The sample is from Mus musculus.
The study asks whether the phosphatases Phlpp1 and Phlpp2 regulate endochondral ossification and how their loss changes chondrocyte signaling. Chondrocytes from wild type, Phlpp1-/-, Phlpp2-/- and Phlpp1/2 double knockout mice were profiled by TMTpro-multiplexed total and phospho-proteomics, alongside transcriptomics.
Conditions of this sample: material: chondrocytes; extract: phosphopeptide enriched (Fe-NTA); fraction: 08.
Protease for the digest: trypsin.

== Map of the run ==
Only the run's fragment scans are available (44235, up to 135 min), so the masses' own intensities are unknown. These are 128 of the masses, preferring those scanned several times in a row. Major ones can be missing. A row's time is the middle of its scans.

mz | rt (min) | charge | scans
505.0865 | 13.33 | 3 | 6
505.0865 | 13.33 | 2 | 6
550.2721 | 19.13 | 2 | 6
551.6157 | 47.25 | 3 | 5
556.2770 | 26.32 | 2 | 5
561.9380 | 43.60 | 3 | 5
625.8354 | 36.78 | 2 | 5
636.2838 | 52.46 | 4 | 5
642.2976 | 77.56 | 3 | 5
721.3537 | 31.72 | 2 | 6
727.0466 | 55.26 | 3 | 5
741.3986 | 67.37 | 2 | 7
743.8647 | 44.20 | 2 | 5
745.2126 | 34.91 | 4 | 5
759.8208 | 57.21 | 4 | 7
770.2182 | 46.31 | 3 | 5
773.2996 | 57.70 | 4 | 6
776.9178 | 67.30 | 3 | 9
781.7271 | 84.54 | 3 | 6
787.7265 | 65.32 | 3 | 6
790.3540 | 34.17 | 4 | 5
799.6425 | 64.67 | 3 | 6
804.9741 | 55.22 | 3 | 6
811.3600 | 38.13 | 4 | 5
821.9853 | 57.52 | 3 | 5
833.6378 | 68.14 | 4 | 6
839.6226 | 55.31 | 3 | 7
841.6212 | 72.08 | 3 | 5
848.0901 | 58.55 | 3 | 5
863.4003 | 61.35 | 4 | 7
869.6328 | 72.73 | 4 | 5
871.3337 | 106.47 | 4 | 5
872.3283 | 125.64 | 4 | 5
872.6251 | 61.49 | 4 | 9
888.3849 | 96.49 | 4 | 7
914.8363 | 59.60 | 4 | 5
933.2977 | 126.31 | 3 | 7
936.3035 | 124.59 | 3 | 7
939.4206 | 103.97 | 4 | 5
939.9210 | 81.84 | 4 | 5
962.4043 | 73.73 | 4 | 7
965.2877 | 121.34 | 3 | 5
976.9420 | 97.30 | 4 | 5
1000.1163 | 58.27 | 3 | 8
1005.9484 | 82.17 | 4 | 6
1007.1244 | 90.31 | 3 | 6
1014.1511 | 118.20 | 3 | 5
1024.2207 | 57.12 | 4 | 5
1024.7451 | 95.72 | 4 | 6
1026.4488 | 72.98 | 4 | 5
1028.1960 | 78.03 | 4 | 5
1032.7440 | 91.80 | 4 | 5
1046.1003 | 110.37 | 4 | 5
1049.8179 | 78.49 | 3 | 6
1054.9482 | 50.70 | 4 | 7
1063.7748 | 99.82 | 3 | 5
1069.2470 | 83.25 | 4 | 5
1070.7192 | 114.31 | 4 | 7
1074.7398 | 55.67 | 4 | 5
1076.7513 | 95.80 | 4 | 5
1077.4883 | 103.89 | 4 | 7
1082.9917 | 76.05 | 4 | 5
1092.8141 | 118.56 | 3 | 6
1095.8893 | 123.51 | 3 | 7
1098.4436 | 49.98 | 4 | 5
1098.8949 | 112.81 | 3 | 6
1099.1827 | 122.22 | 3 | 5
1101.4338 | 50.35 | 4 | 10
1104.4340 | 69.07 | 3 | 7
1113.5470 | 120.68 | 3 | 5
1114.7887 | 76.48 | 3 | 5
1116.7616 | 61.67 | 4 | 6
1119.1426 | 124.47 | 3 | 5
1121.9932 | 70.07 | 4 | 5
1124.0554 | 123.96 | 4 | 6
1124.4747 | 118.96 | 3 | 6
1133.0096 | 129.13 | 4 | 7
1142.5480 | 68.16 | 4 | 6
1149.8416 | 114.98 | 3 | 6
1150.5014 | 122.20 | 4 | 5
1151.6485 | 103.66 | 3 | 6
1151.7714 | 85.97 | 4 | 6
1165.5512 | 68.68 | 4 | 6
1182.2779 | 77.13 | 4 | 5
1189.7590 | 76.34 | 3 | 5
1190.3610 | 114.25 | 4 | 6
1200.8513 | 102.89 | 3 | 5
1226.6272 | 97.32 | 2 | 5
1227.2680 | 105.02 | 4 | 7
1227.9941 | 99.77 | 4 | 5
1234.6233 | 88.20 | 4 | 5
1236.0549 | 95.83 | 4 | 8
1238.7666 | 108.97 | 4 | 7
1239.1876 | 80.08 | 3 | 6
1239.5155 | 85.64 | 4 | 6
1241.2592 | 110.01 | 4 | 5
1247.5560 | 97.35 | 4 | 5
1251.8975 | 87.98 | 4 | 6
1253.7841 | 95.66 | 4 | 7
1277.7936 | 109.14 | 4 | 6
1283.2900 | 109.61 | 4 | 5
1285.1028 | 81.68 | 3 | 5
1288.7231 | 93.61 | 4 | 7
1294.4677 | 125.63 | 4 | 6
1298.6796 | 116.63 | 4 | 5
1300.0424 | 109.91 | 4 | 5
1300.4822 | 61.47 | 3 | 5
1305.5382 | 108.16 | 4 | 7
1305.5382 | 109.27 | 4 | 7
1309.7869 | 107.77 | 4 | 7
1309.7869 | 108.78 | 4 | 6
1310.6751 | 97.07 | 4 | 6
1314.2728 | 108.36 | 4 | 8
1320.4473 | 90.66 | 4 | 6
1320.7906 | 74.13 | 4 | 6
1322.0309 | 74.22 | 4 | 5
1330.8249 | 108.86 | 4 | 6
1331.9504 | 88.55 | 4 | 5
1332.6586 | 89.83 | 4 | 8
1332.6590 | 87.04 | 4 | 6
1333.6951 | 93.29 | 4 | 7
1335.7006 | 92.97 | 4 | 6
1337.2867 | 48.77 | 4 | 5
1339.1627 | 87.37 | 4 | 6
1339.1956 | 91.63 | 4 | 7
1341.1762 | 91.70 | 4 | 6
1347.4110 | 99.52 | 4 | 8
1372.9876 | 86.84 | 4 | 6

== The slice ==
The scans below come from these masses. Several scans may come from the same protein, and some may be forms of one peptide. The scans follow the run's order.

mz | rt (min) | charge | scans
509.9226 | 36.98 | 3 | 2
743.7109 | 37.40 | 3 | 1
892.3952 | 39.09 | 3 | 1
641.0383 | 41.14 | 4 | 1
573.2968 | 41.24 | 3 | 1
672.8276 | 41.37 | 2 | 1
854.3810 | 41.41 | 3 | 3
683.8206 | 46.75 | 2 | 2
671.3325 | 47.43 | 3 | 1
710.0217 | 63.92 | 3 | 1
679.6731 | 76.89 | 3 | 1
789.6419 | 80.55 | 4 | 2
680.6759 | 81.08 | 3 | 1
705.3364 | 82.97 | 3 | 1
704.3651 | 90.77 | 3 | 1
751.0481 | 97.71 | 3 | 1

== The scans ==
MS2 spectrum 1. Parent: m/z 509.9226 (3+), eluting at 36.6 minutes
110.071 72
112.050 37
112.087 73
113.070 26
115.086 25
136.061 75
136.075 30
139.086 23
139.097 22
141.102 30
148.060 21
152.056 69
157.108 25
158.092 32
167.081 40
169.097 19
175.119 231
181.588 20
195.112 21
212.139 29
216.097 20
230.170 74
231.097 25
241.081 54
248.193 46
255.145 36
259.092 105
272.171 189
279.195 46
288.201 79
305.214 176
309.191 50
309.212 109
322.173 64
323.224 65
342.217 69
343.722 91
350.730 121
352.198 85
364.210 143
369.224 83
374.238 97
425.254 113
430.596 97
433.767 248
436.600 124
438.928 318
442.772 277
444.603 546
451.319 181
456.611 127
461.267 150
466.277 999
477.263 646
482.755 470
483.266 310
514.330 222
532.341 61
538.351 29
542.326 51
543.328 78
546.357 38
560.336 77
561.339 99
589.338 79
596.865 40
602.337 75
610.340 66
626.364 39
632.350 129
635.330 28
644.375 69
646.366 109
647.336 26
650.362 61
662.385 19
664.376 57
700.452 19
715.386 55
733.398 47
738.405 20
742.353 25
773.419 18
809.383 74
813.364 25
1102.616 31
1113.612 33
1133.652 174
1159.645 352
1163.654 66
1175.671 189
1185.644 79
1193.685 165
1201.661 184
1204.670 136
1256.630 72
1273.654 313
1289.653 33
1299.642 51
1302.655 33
Peak labels: no ion series assigned
Peptide: none found

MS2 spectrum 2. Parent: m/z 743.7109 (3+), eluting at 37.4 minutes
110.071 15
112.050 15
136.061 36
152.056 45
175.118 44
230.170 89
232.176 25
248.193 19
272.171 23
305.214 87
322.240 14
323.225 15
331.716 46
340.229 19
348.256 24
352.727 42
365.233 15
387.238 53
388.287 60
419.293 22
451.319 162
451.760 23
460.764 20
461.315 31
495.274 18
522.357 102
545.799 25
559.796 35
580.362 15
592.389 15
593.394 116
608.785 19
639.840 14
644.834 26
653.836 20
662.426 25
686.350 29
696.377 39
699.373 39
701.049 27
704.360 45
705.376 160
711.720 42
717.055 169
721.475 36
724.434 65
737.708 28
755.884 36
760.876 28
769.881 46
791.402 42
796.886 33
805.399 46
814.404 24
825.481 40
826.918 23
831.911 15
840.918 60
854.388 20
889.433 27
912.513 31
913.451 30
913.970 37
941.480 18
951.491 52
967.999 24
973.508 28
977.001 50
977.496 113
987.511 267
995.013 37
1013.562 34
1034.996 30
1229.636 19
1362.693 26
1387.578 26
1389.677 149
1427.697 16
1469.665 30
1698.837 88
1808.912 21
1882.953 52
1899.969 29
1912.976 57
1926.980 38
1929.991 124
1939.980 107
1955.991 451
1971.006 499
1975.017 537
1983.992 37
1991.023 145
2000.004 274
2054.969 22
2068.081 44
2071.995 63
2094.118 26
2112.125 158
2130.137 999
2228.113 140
Peak labels: 451.319 = y1+, 593.394 = y3+, 522.357 = y2+, 305.214 = tag ion, 724.434 = y4+, 840.918 = b13-H3PO4++, 387.238 = b4-H3PO4++, 805.399 = b12-H3PO4++, 769.881 = b11-H3PO4++, 704.360 = b10-H3PO4++, 352.727 = b3++, 825.481 = y5+, 559.796 = b7-H3PO4++, 1013.562 = y7+, 912.513 = y6+, 461.315 = b1+, 737.708 = prec-H2O+++, 451.760 = b5-H3PO4++, 854.388 = b12++, 653.836 = b9-H3PO4++, 608.785 = b7++, 1229.636 = y9+, 495.274 = b6-H3PO4++, 1427.697 = y11-H3PO4+
Peptide: (+304.21)-RSRS(+79.97)ESETSTMAAK(+304.21)
How sure: 0.85

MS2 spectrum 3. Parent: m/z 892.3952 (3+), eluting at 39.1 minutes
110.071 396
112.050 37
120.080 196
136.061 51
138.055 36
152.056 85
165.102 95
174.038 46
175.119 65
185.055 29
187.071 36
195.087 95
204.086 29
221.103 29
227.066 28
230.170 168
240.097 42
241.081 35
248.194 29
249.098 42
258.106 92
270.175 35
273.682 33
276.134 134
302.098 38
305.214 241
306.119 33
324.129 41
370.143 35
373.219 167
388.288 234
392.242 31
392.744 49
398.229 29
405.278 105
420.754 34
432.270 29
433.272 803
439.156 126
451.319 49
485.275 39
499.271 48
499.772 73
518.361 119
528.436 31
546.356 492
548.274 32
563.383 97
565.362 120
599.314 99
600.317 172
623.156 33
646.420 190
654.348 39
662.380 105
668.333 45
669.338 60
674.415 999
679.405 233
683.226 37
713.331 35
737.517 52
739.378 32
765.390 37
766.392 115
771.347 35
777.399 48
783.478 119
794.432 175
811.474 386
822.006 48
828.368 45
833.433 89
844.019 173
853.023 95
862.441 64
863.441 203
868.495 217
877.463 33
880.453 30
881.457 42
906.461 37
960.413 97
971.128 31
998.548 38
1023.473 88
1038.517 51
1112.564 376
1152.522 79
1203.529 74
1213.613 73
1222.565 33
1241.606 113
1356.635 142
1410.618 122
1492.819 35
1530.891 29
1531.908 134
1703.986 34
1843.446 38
Peak labels: 674.415 = b3+, 433.272 = b1+, 546.356 = b2+, 110.071 = H immonium, 811.474 = b4+, 1112.564 = b7+, 305.214 = tag ion, 679.405 = y3+, 868.495 = b5+, 646.420 = a3+, 794.432 = y4+, 1356.635 = b9+, 439.156 = internal HGED, 565.362 = y2+, 518.361 = a2+, 783.478 = a4+, 1241.606 = b8+, 405.278 = a1+, 662.380 = y3-NH3+, 195.087 = internal HG, 1213.613 = a8+, 499.271 = b6++, 777.399 = y4-NH3+, 324.129 = internal HGE, 302.098 = internal GED, 187.071 = internal GE, 713.331 = b10-H3PO4++, 306.119 = internal HGE-H2O, 548.274 = b7-NH3++
Peptide: (+304.21)-QLQHGEDEDS(+79.97)DNEDNK(+304.21)N
How sure: 0.99

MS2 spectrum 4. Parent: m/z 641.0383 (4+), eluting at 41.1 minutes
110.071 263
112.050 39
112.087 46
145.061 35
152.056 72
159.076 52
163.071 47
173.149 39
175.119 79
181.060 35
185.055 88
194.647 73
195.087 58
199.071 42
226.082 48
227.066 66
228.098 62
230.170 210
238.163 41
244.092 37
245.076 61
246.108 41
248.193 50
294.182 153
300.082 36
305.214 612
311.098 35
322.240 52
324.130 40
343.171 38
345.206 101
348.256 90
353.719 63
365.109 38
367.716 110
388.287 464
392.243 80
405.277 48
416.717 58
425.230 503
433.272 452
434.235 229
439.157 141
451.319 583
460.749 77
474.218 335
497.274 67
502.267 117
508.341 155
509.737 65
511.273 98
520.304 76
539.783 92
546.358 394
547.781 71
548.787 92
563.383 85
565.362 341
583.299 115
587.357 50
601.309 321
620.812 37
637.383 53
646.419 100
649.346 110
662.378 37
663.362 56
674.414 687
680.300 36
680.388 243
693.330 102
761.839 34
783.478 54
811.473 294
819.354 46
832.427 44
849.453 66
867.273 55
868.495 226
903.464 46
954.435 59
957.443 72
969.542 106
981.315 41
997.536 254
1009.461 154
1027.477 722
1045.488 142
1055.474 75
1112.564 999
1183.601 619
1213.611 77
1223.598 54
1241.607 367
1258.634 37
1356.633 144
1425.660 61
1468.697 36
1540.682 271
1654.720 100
Relative to scan 3, the neutral mass is about 114.04 Da lighter. The peaks in common include scan 3's b1+, b2+, b3+, b4+, b5+, b7+, b8+ and b9+. Shifted by that mass: scan 3's y2+ to 451.319 (y1+ here), y3+ to 565.362 (y2+ here), y4+ to 680.388 (y3+ here).
Peak labels: 1112.564 = b7+, 674.414 = b3+, 305.214 = tag ion, 451.319 = y1+, 433.272 = b1+, 546.358 = b2+, 1241.607 = b8+, 565.362 = y2+, 811.473 = b4+, 1540.682 = b11-H3PO4+, 110.071 = H immonium, 997.536 = b6+, 680.388 = y3+, 868.495 = b5+, 1356.633 = b9+, 439.157 = internal HGED, 969.542 = a6+, 646.419 = a3+, 1654.720 = b12-H3PO4+, 1213.611 = a8+, 547.781 = b7-H2O++, 227.066 = internal ED-H2O, 245.076 = internal ED, 1425.660 = b10-H3PO4+, 195.087 = internal HG, 663.362 = y3-NH3+, 1223.598 = b8-H2O+, 783.478 = a4+, 226.082 = internal NE-H2O, 405.277 = a1+, 324.130 = internal HGE, 244.092 = internal NE, 662.378 = y3-H2O+
Peptide: (+304.21)-QLQHGEDEDS(+79.97)DNEDNK(+304.21)
How sure: 0.99

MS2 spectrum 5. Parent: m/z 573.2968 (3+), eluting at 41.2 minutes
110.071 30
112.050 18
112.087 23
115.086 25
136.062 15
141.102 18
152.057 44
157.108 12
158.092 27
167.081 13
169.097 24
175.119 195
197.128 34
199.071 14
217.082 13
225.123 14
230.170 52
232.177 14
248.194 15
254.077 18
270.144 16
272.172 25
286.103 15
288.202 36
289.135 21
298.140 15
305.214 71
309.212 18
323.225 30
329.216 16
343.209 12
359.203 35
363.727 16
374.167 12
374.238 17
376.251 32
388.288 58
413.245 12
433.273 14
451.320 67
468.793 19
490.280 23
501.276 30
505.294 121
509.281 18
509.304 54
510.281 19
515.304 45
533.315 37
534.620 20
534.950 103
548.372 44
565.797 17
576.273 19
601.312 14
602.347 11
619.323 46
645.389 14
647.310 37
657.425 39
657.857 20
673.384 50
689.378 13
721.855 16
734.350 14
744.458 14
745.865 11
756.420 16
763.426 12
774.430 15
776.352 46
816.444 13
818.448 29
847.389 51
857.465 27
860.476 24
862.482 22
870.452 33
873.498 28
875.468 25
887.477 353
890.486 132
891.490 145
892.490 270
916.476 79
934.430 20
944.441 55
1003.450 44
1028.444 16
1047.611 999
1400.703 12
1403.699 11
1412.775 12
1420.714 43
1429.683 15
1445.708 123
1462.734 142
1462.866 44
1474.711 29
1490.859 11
Peak labels: 175.119 = y1+, 505.294 = b2+, 305.214 = tag ion, 944.441 = y9+, 847.389 = y8+, 673.384 = b4+, 776.352 = y7+, 647.310 = y6+, 376.251 = b1+, 158.092 = y1-NH3+, 112.087 = R-NH3 immonium, 576.273 = y5+, 756.420 = b5-H2O+, 774.430 = b5+, 645.389 = a4+, 157.108 = y1-H2O+, 602.347 = b3+
Peptide: (+304.21)-AEPATPAEAAQSDR
How sure: 0.90

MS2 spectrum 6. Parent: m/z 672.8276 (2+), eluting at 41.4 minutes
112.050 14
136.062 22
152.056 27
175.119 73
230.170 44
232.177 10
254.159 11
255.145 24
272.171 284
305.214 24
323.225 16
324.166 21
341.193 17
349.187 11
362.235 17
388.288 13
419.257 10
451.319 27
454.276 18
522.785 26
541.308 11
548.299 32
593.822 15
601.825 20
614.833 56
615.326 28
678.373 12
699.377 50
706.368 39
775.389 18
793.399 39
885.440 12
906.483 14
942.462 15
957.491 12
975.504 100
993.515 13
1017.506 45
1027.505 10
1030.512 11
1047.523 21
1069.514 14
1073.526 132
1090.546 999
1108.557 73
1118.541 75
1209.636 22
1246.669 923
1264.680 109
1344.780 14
Peak labels: 272.171 = y2+, 975.504 = b8-H3PO4+, 175.119 = y1+, 699.377 = y7-H3PO4+, 706.368 = b5+, 793.399 = b6+, 548.299 = b3+, 305.214 = tag ion, 255.145 = y2-NH3+, 775.389 = b6-H2O+, 454.276 = y4-H3PO4+, 341.193 = y3-H3PO4+, 362.235 = b1+, 906.483 = b7+, 885.440 = y9-H3PO4+, 678.373 = a5+, 254.159 = y2-H2O+, 541.308 = y5-H3PO4+, 419.257 = b2+
Peptide: (+304.21)-GGEGTSLS(+79.97)PR
How sure: 0.99

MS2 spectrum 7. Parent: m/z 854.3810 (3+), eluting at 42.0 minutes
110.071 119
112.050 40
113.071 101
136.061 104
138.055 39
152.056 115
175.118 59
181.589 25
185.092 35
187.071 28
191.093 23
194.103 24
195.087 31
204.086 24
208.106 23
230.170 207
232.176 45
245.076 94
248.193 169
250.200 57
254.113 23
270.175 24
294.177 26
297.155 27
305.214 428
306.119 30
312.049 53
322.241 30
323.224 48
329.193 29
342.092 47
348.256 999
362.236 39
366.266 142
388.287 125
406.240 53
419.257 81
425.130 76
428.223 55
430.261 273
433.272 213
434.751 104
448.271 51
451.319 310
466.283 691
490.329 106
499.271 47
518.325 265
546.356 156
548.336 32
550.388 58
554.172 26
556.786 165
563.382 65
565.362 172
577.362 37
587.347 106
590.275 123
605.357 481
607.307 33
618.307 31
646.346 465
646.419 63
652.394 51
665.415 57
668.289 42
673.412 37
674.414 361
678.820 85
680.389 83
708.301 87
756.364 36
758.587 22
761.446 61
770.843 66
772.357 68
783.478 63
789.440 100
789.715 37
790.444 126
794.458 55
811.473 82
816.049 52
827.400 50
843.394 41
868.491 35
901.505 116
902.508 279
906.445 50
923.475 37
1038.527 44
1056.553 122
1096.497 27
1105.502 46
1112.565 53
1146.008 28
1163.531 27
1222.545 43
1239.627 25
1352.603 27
Same neutral mass as scan 4, at another charge. Recurring here: scan 4's b2+, b3+, b4+, b5+, b7+, y1+, y2+ and y3+.
Peak labels: 305.214 = tag ion, 674.414 = b3+, 451.319 = y1+, 433.272 = b1+, 565.362 = y2+, 556.786 = b7++, 546.356 = b2+, 110.071 = H immonium, 434.751 = b5++, 678.820 = b9++, 680.389 = y3+, 811.473 = b4+, 770.843 = b11-H3PO4++, 783.478 = a4+, 646.419 = a3+, 406.240 = b4++, 1112.565 = b7+, 906.445 = y5-NH3+, 499.271 = b6++, 1222.545 = y8-H3PO4+, 923.475 = y5+, 868.491 = b5+, 548.336 = y2-NH3+
Peptide: (+304.21)-QLQHGEDEDS(+79.97)DNEDNK(+304.21)
How sure: 0.99

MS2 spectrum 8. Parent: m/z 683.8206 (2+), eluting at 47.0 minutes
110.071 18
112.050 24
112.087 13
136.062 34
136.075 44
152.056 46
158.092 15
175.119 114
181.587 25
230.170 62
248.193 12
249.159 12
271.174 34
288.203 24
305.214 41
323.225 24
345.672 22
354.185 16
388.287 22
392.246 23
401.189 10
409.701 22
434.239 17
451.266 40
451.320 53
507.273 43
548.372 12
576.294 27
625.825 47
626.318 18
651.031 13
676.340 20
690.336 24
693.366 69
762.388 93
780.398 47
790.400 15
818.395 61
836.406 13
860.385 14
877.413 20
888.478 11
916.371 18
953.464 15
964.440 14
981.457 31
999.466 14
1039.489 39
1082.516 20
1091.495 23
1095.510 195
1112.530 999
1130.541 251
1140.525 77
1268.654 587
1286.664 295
Peak labels: 175.119 = y1+, 762.388 = y6-H3PO4+, 693.366 = y5+, 818.395 = b5-H3PO4+, 136.075 = Y immonium, 507.273 = b2+, 305.214 = tag ion, 451.266 = y3+, 271.174 = y2-NH3+, 981.457 = b6-H3PO4+, 576.294 = b3-H3PO4+, 288.203 = y2+, 690.336 = b4-H3PO4+, 392.246 = b1+, 676.340 = y5-NH3+, 877.413 = y7-H3PO4+, 916.371 = b5+, 434.239 = y3-NH3+, 158.092 = y1-NH3+, 112.087 = R-NH3 immonium
Peptide: (+304.21)-SDS(+79.97)NQYIR
How sure: 0.99

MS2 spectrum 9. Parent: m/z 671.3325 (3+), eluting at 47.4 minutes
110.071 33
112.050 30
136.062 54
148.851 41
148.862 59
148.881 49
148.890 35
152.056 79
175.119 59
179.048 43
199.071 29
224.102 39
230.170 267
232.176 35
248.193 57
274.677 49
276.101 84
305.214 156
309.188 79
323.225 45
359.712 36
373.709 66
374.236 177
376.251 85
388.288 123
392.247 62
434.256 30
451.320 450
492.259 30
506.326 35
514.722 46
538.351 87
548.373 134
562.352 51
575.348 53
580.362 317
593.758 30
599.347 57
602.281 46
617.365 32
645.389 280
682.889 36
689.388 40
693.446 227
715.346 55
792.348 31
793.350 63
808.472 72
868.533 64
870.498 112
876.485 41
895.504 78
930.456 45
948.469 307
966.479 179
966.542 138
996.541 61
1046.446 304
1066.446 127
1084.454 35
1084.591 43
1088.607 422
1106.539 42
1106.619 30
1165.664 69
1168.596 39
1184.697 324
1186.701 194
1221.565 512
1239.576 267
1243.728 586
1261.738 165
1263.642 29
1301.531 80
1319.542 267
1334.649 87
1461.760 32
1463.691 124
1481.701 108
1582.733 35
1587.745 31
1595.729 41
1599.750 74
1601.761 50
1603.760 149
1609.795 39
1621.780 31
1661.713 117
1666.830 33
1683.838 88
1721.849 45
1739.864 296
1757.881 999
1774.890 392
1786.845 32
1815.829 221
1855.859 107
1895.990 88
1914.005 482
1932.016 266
Peak labels: 1221.565 = b9-H3PO4+, 451.320 = y1+, 580.362 = y2+, 948.469 = b6-H3PO4+, 1046.446 = b6+, 1319.542 = b9+, 693.446 = y3+, 305.214 = tag ion, 966.542 = y6+, 1463.691 = b11-H3PO4+, 1334.649 = b10-H3PO4+, 1301.531 = b9-H2O+, 309.188 = b3-H3PO4++, 895.504 = y5+, 808.472 = y4+, 373.709 = b4-H3PO4++, 392.247 = b1+, 715.346 = b3+, 562.352 = y2-H2O+, 274.677 = b2++, 514.722 = b6-H2O++, 1106.539 = b8-H3PO4+, 1168.596 = y8+, 617.365 = b3-H3PO4+, 593.758 = b8-H2O++
Peptide: (+304.21)-SRS(+79.97)ESDASDIEK(+304.21)
How sure: 0.98

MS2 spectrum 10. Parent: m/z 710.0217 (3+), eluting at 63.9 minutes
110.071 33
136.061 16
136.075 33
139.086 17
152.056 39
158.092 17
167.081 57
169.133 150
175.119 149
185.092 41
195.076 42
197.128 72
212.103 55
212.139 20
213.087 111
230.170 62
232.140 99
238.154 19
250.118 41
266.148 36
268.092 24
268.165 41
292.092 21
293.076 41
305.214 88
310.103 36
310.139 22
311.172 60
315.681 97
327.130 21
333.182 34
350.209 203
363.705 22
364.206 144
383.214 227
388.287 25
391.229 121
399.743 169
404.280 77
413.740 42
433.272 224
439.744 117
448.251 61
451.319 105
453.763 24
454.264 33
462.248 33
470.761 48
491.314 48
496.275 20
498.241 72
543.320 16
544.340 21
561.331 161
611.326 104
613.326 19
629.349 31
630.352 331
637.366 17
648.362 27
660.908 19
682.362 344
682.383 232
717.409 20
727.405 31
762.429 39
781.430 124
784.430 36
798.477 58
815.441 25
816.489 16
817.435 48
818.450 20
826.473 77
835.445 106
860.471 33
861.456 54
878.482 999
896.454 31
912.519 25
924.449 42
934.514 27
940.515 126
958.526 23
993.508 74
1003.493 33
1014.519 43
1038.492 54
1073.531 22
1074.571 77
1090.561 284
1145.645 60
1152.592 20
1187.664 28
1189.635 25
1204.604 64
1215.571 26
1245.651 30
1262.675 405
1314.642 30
Peak labels: 878.482 = y8+, 682.362 = y6+, 630.352 = b3-H3PO4+, 1090.561 = y10+, 383.214 = y3+, 433.272 = b1+, 561.331 = b2+, 169.133 = internal PV-CO, 175.119 = y1+, 940.515 = b6-H3PO4+, 781.430 = y7+, 439.744 = y8++, 213.087 = internal PD, 611.326 = y5+, 305.214 = tag ion, 826.473 = b5-H3PO4+, 993.508 = y9+, 197.128 = internal PV, 498.241 = y4+, 1204.604 = y11+, 311.172 = internal PVN, 212.103 = internal NP, 861.456 = y8-NH3+, 1038.492 = b6+, 924.449 = b5+, 185.092 = internal PD-CO, 268.165 = internal PVA, 860.471 = y8-H2O+, 110.071 = H immonium, 896.454 = a5+, 727.405 = b4-H3PO4+, 310.139 = internal PDP, 1073.531 = y10-NH3+, 327.130 = internal NPD, 1152.592 = b8-H3PO4+, 496.275 = internal PVALD, 158.092 = y1-NH3+, 543.320 = b2-H2O+
Peptide: (+304.21)-QQS(+79.97)PVNPDPVALDAHR
How sure: 0.99

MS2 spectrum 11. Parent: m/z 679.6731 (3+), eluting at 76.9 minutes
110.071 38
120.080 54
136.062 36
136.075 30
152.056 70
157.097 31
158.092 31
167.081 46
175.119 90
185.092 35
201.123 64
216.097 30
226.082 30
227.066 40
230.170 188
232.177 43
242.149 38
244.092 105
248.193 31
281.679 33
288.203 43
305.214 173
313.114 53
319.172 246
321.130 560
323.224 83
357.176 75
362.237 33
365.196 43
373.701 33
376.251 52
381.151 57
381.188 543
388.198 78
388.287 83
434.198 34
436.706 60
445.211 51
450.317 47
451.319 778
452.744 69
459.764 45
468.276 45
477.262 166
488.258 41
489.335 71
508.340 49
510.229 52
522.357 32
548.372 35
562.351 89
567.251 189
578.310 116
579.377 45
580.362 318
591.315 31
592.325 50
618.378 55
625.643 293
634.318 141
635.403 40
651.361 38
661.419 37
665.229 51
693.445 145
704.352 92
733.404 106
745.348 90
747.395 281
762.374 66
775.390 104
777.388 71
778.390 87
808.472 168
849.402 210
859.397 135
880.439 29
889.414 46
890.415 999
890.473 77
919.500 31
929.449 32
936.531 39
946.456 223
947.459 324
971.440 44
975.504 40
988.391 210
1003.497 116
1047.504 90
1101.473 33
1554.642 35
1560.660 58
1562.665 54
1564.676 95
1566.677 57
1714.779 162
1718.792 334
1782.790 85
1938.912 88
Peak labels: 890.415 = b7-H3PO4+, 451.319 = y1+, 580.362 = y2+, 988.391 = b7+, 305.214 = tag ion, 808.472 = y4+, 477.262 = b2+, 693.445 = y3+, 578.310 = b3+, 1003.497 = b8-H3PO4+, 775.390 = b6-H3PO4+, 704.352 = b5-H3PO4+, 562.351 = y2-H2O+, 357.176 = internal DIQ, 459.764 = y5-H2O++, 936.531 = y5+, 1101.473 = b8+, 362.237 = b1+, 281.679 = y2-H2O++, 919.500 = y5-NH3+
Peptide: (+304.21)-GDTGS(+79.97)ADIQDLEK(+304.21)
How sure: 0.98

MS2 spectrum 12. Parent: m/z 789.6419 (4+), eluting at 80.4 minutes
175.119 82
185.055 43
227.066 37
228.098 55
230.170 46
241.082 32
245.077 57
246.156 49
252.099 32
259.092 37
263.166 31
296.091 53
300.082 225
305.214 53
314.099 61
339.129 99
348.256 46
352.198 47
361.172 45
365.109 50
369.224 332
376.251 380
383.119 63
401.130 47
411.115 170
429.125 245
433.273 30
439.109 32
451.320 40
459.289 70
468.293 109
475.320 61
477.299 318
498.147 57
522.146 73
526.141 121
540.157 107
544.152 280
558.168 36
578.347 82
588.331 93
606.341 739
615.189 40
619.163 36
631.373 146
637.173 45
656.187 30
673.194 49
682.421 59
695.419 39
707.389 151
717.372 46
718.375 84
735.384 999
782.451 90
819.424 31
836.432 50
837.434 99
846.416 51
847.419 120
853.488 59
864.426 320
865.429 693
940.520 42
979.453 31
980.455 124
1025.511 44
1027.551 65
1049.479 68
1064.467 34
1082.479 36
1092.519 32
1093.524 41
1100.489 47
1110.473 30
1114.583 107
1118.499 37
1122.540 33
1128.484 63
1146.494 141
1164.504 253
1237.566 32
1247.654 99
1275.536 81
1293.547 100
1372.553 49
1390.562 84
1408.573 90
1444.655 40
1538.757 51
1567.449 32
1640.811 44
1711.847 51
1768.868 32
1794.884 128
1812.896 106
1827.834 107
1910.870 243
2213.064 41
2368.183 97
Peak labels: 865.429 = b15-H3PO4++, 376.251 = b1+, 369.224 = y3+, 1910.870 = b16-H2O+, 631.373 = b4-H3PO4+, 468.293 = y4+, 1827.834 = b15+, 1114.583 = y11+, 782.451 = y7+, 175.119 = y1+, 1027.551 = y10+, 475.320 = b2+, 853.488 = y8+, 305.214 = tag ion, 352.198 = y3-NH3+, 348.256 = a1+, 940.520 = y9+, 1093.524 = b8-H3PO4+, 1444.655 = b10+, 695.419 = y6+
Peptide: (+304.21)-AVSS(+79.97)PPTS(+79.97)PRPGSAATISSSASNIVPPR
How sure: 0.60
Close rivals: (+304.21)-AVS(+79.97)SPPTS(+79.97)PRPGSAATISSSASNIVPPR, 0.15; (+304.21)-AVSS(+79.97)PPT(+79.97)SPRPGSAATISSSASNIVPPR, 0.10
The peaks do not settle the modification site.

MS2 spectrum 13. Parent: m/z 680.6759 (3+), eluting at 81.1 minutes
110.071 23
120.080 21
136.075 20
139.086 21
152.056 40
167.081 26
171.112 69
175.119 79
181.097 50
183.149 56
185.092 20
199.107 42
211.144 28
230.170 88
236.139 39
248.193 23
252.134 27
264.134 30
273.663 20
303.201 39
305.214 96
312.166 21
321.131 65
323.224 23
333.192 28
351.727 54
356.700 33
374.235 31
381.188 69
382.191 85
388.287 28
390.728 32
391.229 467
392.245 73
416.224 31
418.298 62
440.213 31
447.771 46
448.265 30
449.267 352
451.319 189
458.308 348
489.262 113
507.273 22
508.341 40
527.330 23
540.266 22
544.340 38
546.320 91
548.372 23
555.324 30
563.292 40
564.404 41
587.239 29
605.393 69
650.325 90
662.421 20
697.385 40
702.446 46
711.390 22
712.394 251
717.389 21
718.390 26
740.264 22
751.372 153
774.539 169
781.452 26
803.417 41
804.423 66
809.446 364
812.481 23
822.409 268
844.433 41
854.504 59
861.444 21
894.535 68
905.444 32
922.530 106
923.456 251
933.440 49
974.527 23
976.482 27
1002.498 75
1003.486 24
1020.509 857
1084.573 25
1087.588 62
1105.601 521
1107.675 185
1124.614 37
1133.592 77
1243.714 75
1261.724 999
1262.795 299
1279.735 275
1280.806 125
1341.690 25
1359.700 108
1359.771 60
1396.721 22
Peak labels: 1020.509 = b7+, 809.446 = b6-H3PO4+, 449.267 = b2+, 822.409 = y8+, 712.394 = b5-H3PO4+, 923.456 = y9+, 751.372 = y7+, 922.530 = b7-H3PO4+, 305.214 = tag ion, 546.320 = b3+, 650.325 = y6+, 175.119 = y1+, 1133.592 = y11+, 1002.498 = b7-H2O+, 392.245 = b1+, 563.292 = y5+, 905.444 = y9-H2O+, 416.224 = y4+, 252.134 = internal GPP, 1003.486 = y10-NH3+, 1396.721 = y14-H3PO4+, 312.166 = y3-NH3+, 120.080 = F immonium
Peptide: (+304.21)-SGPPS(+79.97)PLPTATSFSGPR
How sure: 0.99

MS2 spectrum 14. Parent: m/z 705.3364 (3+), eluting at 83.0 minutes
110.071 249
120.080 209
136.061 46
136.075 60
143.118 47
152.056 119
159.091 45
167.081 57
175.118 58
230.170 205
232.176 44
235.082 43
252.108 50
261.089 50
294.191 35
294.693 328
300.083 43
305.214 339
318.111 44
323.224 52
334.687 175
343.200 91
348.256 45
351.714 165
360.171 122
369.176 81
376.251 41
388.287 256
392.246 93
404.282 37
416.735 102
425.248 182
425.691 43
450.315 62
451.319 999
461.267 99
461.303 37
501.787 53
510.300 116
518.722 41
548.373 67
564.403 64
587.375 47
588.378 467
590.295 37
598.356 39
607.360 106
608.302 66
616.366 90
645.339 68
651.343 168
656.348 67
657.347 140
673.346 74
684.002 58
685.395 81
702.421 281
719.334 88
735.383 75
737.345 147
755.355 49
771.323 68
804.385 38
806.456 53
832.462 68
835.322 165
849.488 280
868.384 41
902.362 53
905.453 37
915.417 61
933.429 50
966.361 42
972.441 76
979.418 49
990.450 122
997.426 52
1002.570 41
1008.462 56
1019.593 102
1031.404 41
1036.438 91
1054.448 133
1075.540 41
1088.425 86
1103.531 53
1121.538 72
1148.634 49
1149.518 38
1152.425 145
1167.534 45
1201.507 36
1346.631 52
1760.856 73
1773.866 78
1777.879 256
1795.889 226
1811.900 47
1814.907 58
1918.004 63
Peak labels: 451.319 = y1+, 588.378 = y2+, 305.214 = tag ion, 294.693 = y2++, 702.421 = y3+, 849.488 = y4+, 110.071 = H immonium, 120.080 = F immonium, 425.248 = y4++, 351.714 = y3++, 835.322 = b4+, 737.345 = b4-H3PO4+, 1152.425 = b7+, 1054.448 = b7-H3PO4+, 510.300 = y6++, 416.735 = y4-NH3++, 1019.593 = y6+, 461.267 = b2-H3PO4+, 392.246 = b1+, 343.200 = y3-NH3++, 1088.425 = b7-CH4SO+, 685.395 = y3-NH3+, 771.323 = b4-CH4SO+, 832.462 = y4-NH3+, 608.302 = b3-H3PO4+, 684.002 = prec-CH4SO+++, 501.787 = y6-NH3++, 902.362 = b5-CH4SO+, 997.426 = b6-H3PO4+, 252.108 = internal NH, 261.089 = internal EM, 1148.634 = y7+, 1167.534 = b8-H3PO4+, 318.111 = internal MEG, 966.361 = b5+, 1031.404 = b6-CH4SO+, 868.384 = b5-H3PO4+, 1002.570 = y6-NH3+, 1201.507 = b8-CH4SO+
Peptide: (+304.21)-SS(+79.97)M(+15.99)EMEGIFNHK(+304.21)
How sure: 0.95
Close rivals: (+304.21)-S(+79.97)SM(+15.99)EMEGIFNHK(+304.21), 0.05
The peaks do not settle the modification site.

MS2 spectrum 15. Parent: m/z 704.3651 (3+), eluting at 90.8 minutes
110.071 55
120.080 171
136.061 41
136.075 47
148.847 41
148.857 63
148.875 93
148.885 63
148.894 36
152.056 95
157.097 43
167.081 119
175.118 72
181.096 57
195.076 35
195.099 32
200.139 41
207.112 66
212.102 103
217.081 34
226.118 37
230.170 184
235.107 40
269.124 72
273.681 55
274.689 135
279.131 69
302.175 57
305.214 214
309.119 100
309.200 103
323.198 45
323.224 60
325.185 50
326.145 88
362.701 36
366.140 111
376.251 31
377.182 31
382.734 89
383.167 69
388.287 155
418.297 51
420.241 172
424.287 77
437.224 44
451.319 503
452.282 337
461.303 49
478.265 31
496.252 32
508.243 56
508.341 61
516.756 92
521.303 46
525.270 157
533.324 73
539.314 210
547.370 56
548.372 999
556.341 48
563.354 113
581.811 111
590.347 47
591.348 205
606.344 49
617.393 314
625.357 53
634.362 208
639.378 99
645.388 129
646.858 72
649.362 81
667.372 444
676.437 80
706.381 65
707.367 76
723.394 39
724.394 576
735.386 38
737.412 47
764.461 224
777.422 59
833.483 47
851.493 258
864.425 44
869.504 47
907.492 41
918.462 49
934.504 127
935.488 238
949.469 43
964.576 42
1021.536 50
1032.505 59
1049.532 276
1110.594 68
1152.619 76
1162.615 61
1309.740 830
Peak labels: 548.372 = y2+, 724.394 = b4+, 451.319 = y1+, 667.372 = b3+, 452.282 = b1+, 617.393 = y3-H3PO4+, 1049.532 = b7+, 851.493 = y5-H3PO4+, 935.488 = b6+, 764.461 = y4-H3PO4+, 305.214 = tag ion, 539.314 = b2+, 120.080 = F immonium, 274.689 = y2++, 309.200 = y3-H3PO4++, 212.102 = internal PN, 639.378 = a3+, 382.734 = y4-H3PO4++, 326.145 = internal PNN, 649.362 = b3-H2O+, 424.287 = a1+, 707.367 = b4-NH3+, 269.124 = internal GPN, 383.167 = internal GPNN, 207.112 = internal SF-CO, 706.381 = b4-H2O+, 1162.615 = b8+, 1032.505 = b7-NH3+, 1021.536 = a7+, 918.462 = b6-NH3+, 521.303 = b2-H2O+, 949.469 = y5+, 964.576 = y6-H3PO4+, 907.492 = a6+, 235.107 = internal SF
Peptide: (+304.21)-FSQGPNNISFS(+79.97)PK(+304.21)
How sure: 0.99

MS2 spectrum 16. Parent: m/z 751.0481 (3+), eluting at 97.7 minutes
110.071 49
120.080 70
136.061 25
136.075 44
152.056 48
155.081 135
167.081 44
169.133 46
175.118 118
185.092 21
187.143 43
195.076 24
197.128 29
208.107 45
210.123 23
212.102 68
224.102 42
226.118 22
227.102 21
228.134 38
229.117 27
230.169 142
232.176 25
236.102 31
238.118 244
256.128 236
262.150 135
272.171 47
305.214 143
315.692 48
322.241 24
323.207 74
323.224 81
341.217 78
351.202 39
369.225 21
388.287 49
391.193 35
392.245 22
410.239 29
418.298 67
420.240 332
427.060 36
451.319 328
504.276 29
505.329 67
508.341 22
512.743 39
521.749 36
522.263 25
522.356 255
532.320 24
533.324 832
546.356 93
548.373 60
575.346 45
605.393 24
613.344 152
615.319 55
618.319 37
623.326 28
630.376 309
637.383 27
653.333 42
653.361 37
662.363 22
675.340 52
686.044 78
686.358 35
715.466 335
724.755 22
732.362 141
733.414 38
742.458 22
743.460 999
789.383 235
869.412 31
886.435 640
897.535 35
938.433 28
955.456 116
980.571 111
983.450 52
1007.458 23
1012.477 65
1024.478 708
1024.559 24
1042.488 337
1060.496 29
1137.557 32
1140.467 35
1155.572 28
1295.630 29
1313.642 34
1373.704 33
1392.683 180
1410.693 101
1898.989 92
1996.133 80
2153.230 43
Peak labels: 743.460 = b4+, 533.324 = b2+, 886.435 = y9+, 1042.488 = y11-H3PO4+, 715.466 = a4+, 420.240 = b1+, 630.376 = b3+, 238.118 = internal PGT-H2O, 256.128 = internal PGT, 789.383 = y8+, 305.214 = tag ion, 732.362 = y7+, 155.081 = internal PG, 262.150 = y2+, 175.118 = y1+, 955.456 = y10-H3PO4+, 980.571 = b7-H2O+, 1410.693 = y15-H3PO4+, 212.102 = internal PGG, 505.329 = a2+, 675.340 = y6+, 228.134 = internal NL, 618.319 = y5+, 521.749 = y11-H3PO4++, 391.193 = y3+, 897.535 = b6+, 1140.467 = y11+, 1313.642 = y14-H3PO4+, 869.412 = y9-NH3+, 504.276 = y4+, 1155.572 = y12-H3PO4+, 392.245 = a1+
Peptide: (+304.21)-DLPIPGTISS(+79.97)PGGGNLESR
How sure: 0.95

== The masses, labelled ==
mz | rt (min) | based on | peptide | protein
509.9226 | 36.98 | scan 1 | no label | -
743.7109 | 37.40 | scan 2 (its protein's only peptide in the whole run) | (+304.21)-RSRS(+79.97)ESETSTMAAK(+304.21) | Ark2n (rests on one peptide)
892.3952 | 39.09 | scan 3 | (+304.21)-QLQHGEDEDS(+79.97)DNEDNK(+304.21)N | Mybbp1a
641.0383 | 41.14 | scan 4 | (+304.21)-QLQHGEDEDS(+79.97)DNEDNK(+304.21) | Mybbp1a
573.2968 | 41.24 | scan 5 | (+304.21)-AEPATPAEAAQSDR | Mybbp1a
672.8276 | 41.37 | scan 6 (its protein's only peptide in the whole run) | (+304.21)-GGEGTSLS(+79.97)PR | Arhgef40 (rests on one peptide)
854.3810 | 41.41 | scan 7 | (+304.21)-QLQHGEDEDS(+79.97)DNEDNK(+304.21) | Mybbp1a
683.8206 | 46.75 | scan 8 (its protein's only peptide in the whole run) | (+304.21)-SDS(+79.97)NQYIR | Evi5 (rests on one peptide)
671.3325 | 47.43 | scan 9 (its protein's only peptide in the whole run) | (+304.21)-SRS(+79.97)ESDASDIEK(+304.21) | Cep89 (rests on one peptide)
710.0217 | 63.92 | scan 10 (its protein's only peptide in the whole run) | (+304.21)-QQS(+79.97)PVNPDPVALDAHR | Runx1t1 (rests on one peptide)
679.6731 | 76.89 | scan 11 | (+304.21)-GDTGS(+79.97)ADIQDLEK(+304.21) | Srprb
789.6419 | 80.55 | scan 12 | (+304.21)-AVSS(+79.97)PPTS(+79.97)PRPGSAATISSSASNIVPPR (site uncertain) | Srp72
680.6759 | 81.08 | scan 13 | (+304.21)-SGPPS(+79.97)PLPTATSFSGPR | Srcap
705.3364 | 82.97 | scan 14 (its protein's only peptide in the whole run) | (+304.21)-SS(+79.97)M(+15.99)EMEGIFNHK(+304.21) (site uncertain) | Trio (rests on one peptide)
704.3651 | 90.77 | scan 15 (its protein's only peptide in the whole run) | (+304.21)-FSQGPNNISFS(+79.97)PK(+304.21) | Parp4 (rests on one peptide)
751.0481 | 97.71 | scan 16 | (+304.21)-DLPIPGTISS(+79.97)PGGGNLESR | Srcap

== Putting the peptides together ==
- Scans 3, 4, 5 and 7: 3 peptides of Myb-binding protein 1A (Mybbp1a, Q7TPV4). These scans cover residues 10-23 and 713-729 of its 1344 residues.
- Scans 13 and 16: 2 peptides of Snf2-related CREBBP activator protein (Srcap, A0A087WQ44). These scans cover residues 1855-1871 and 2993-3011 of its 3271 residues.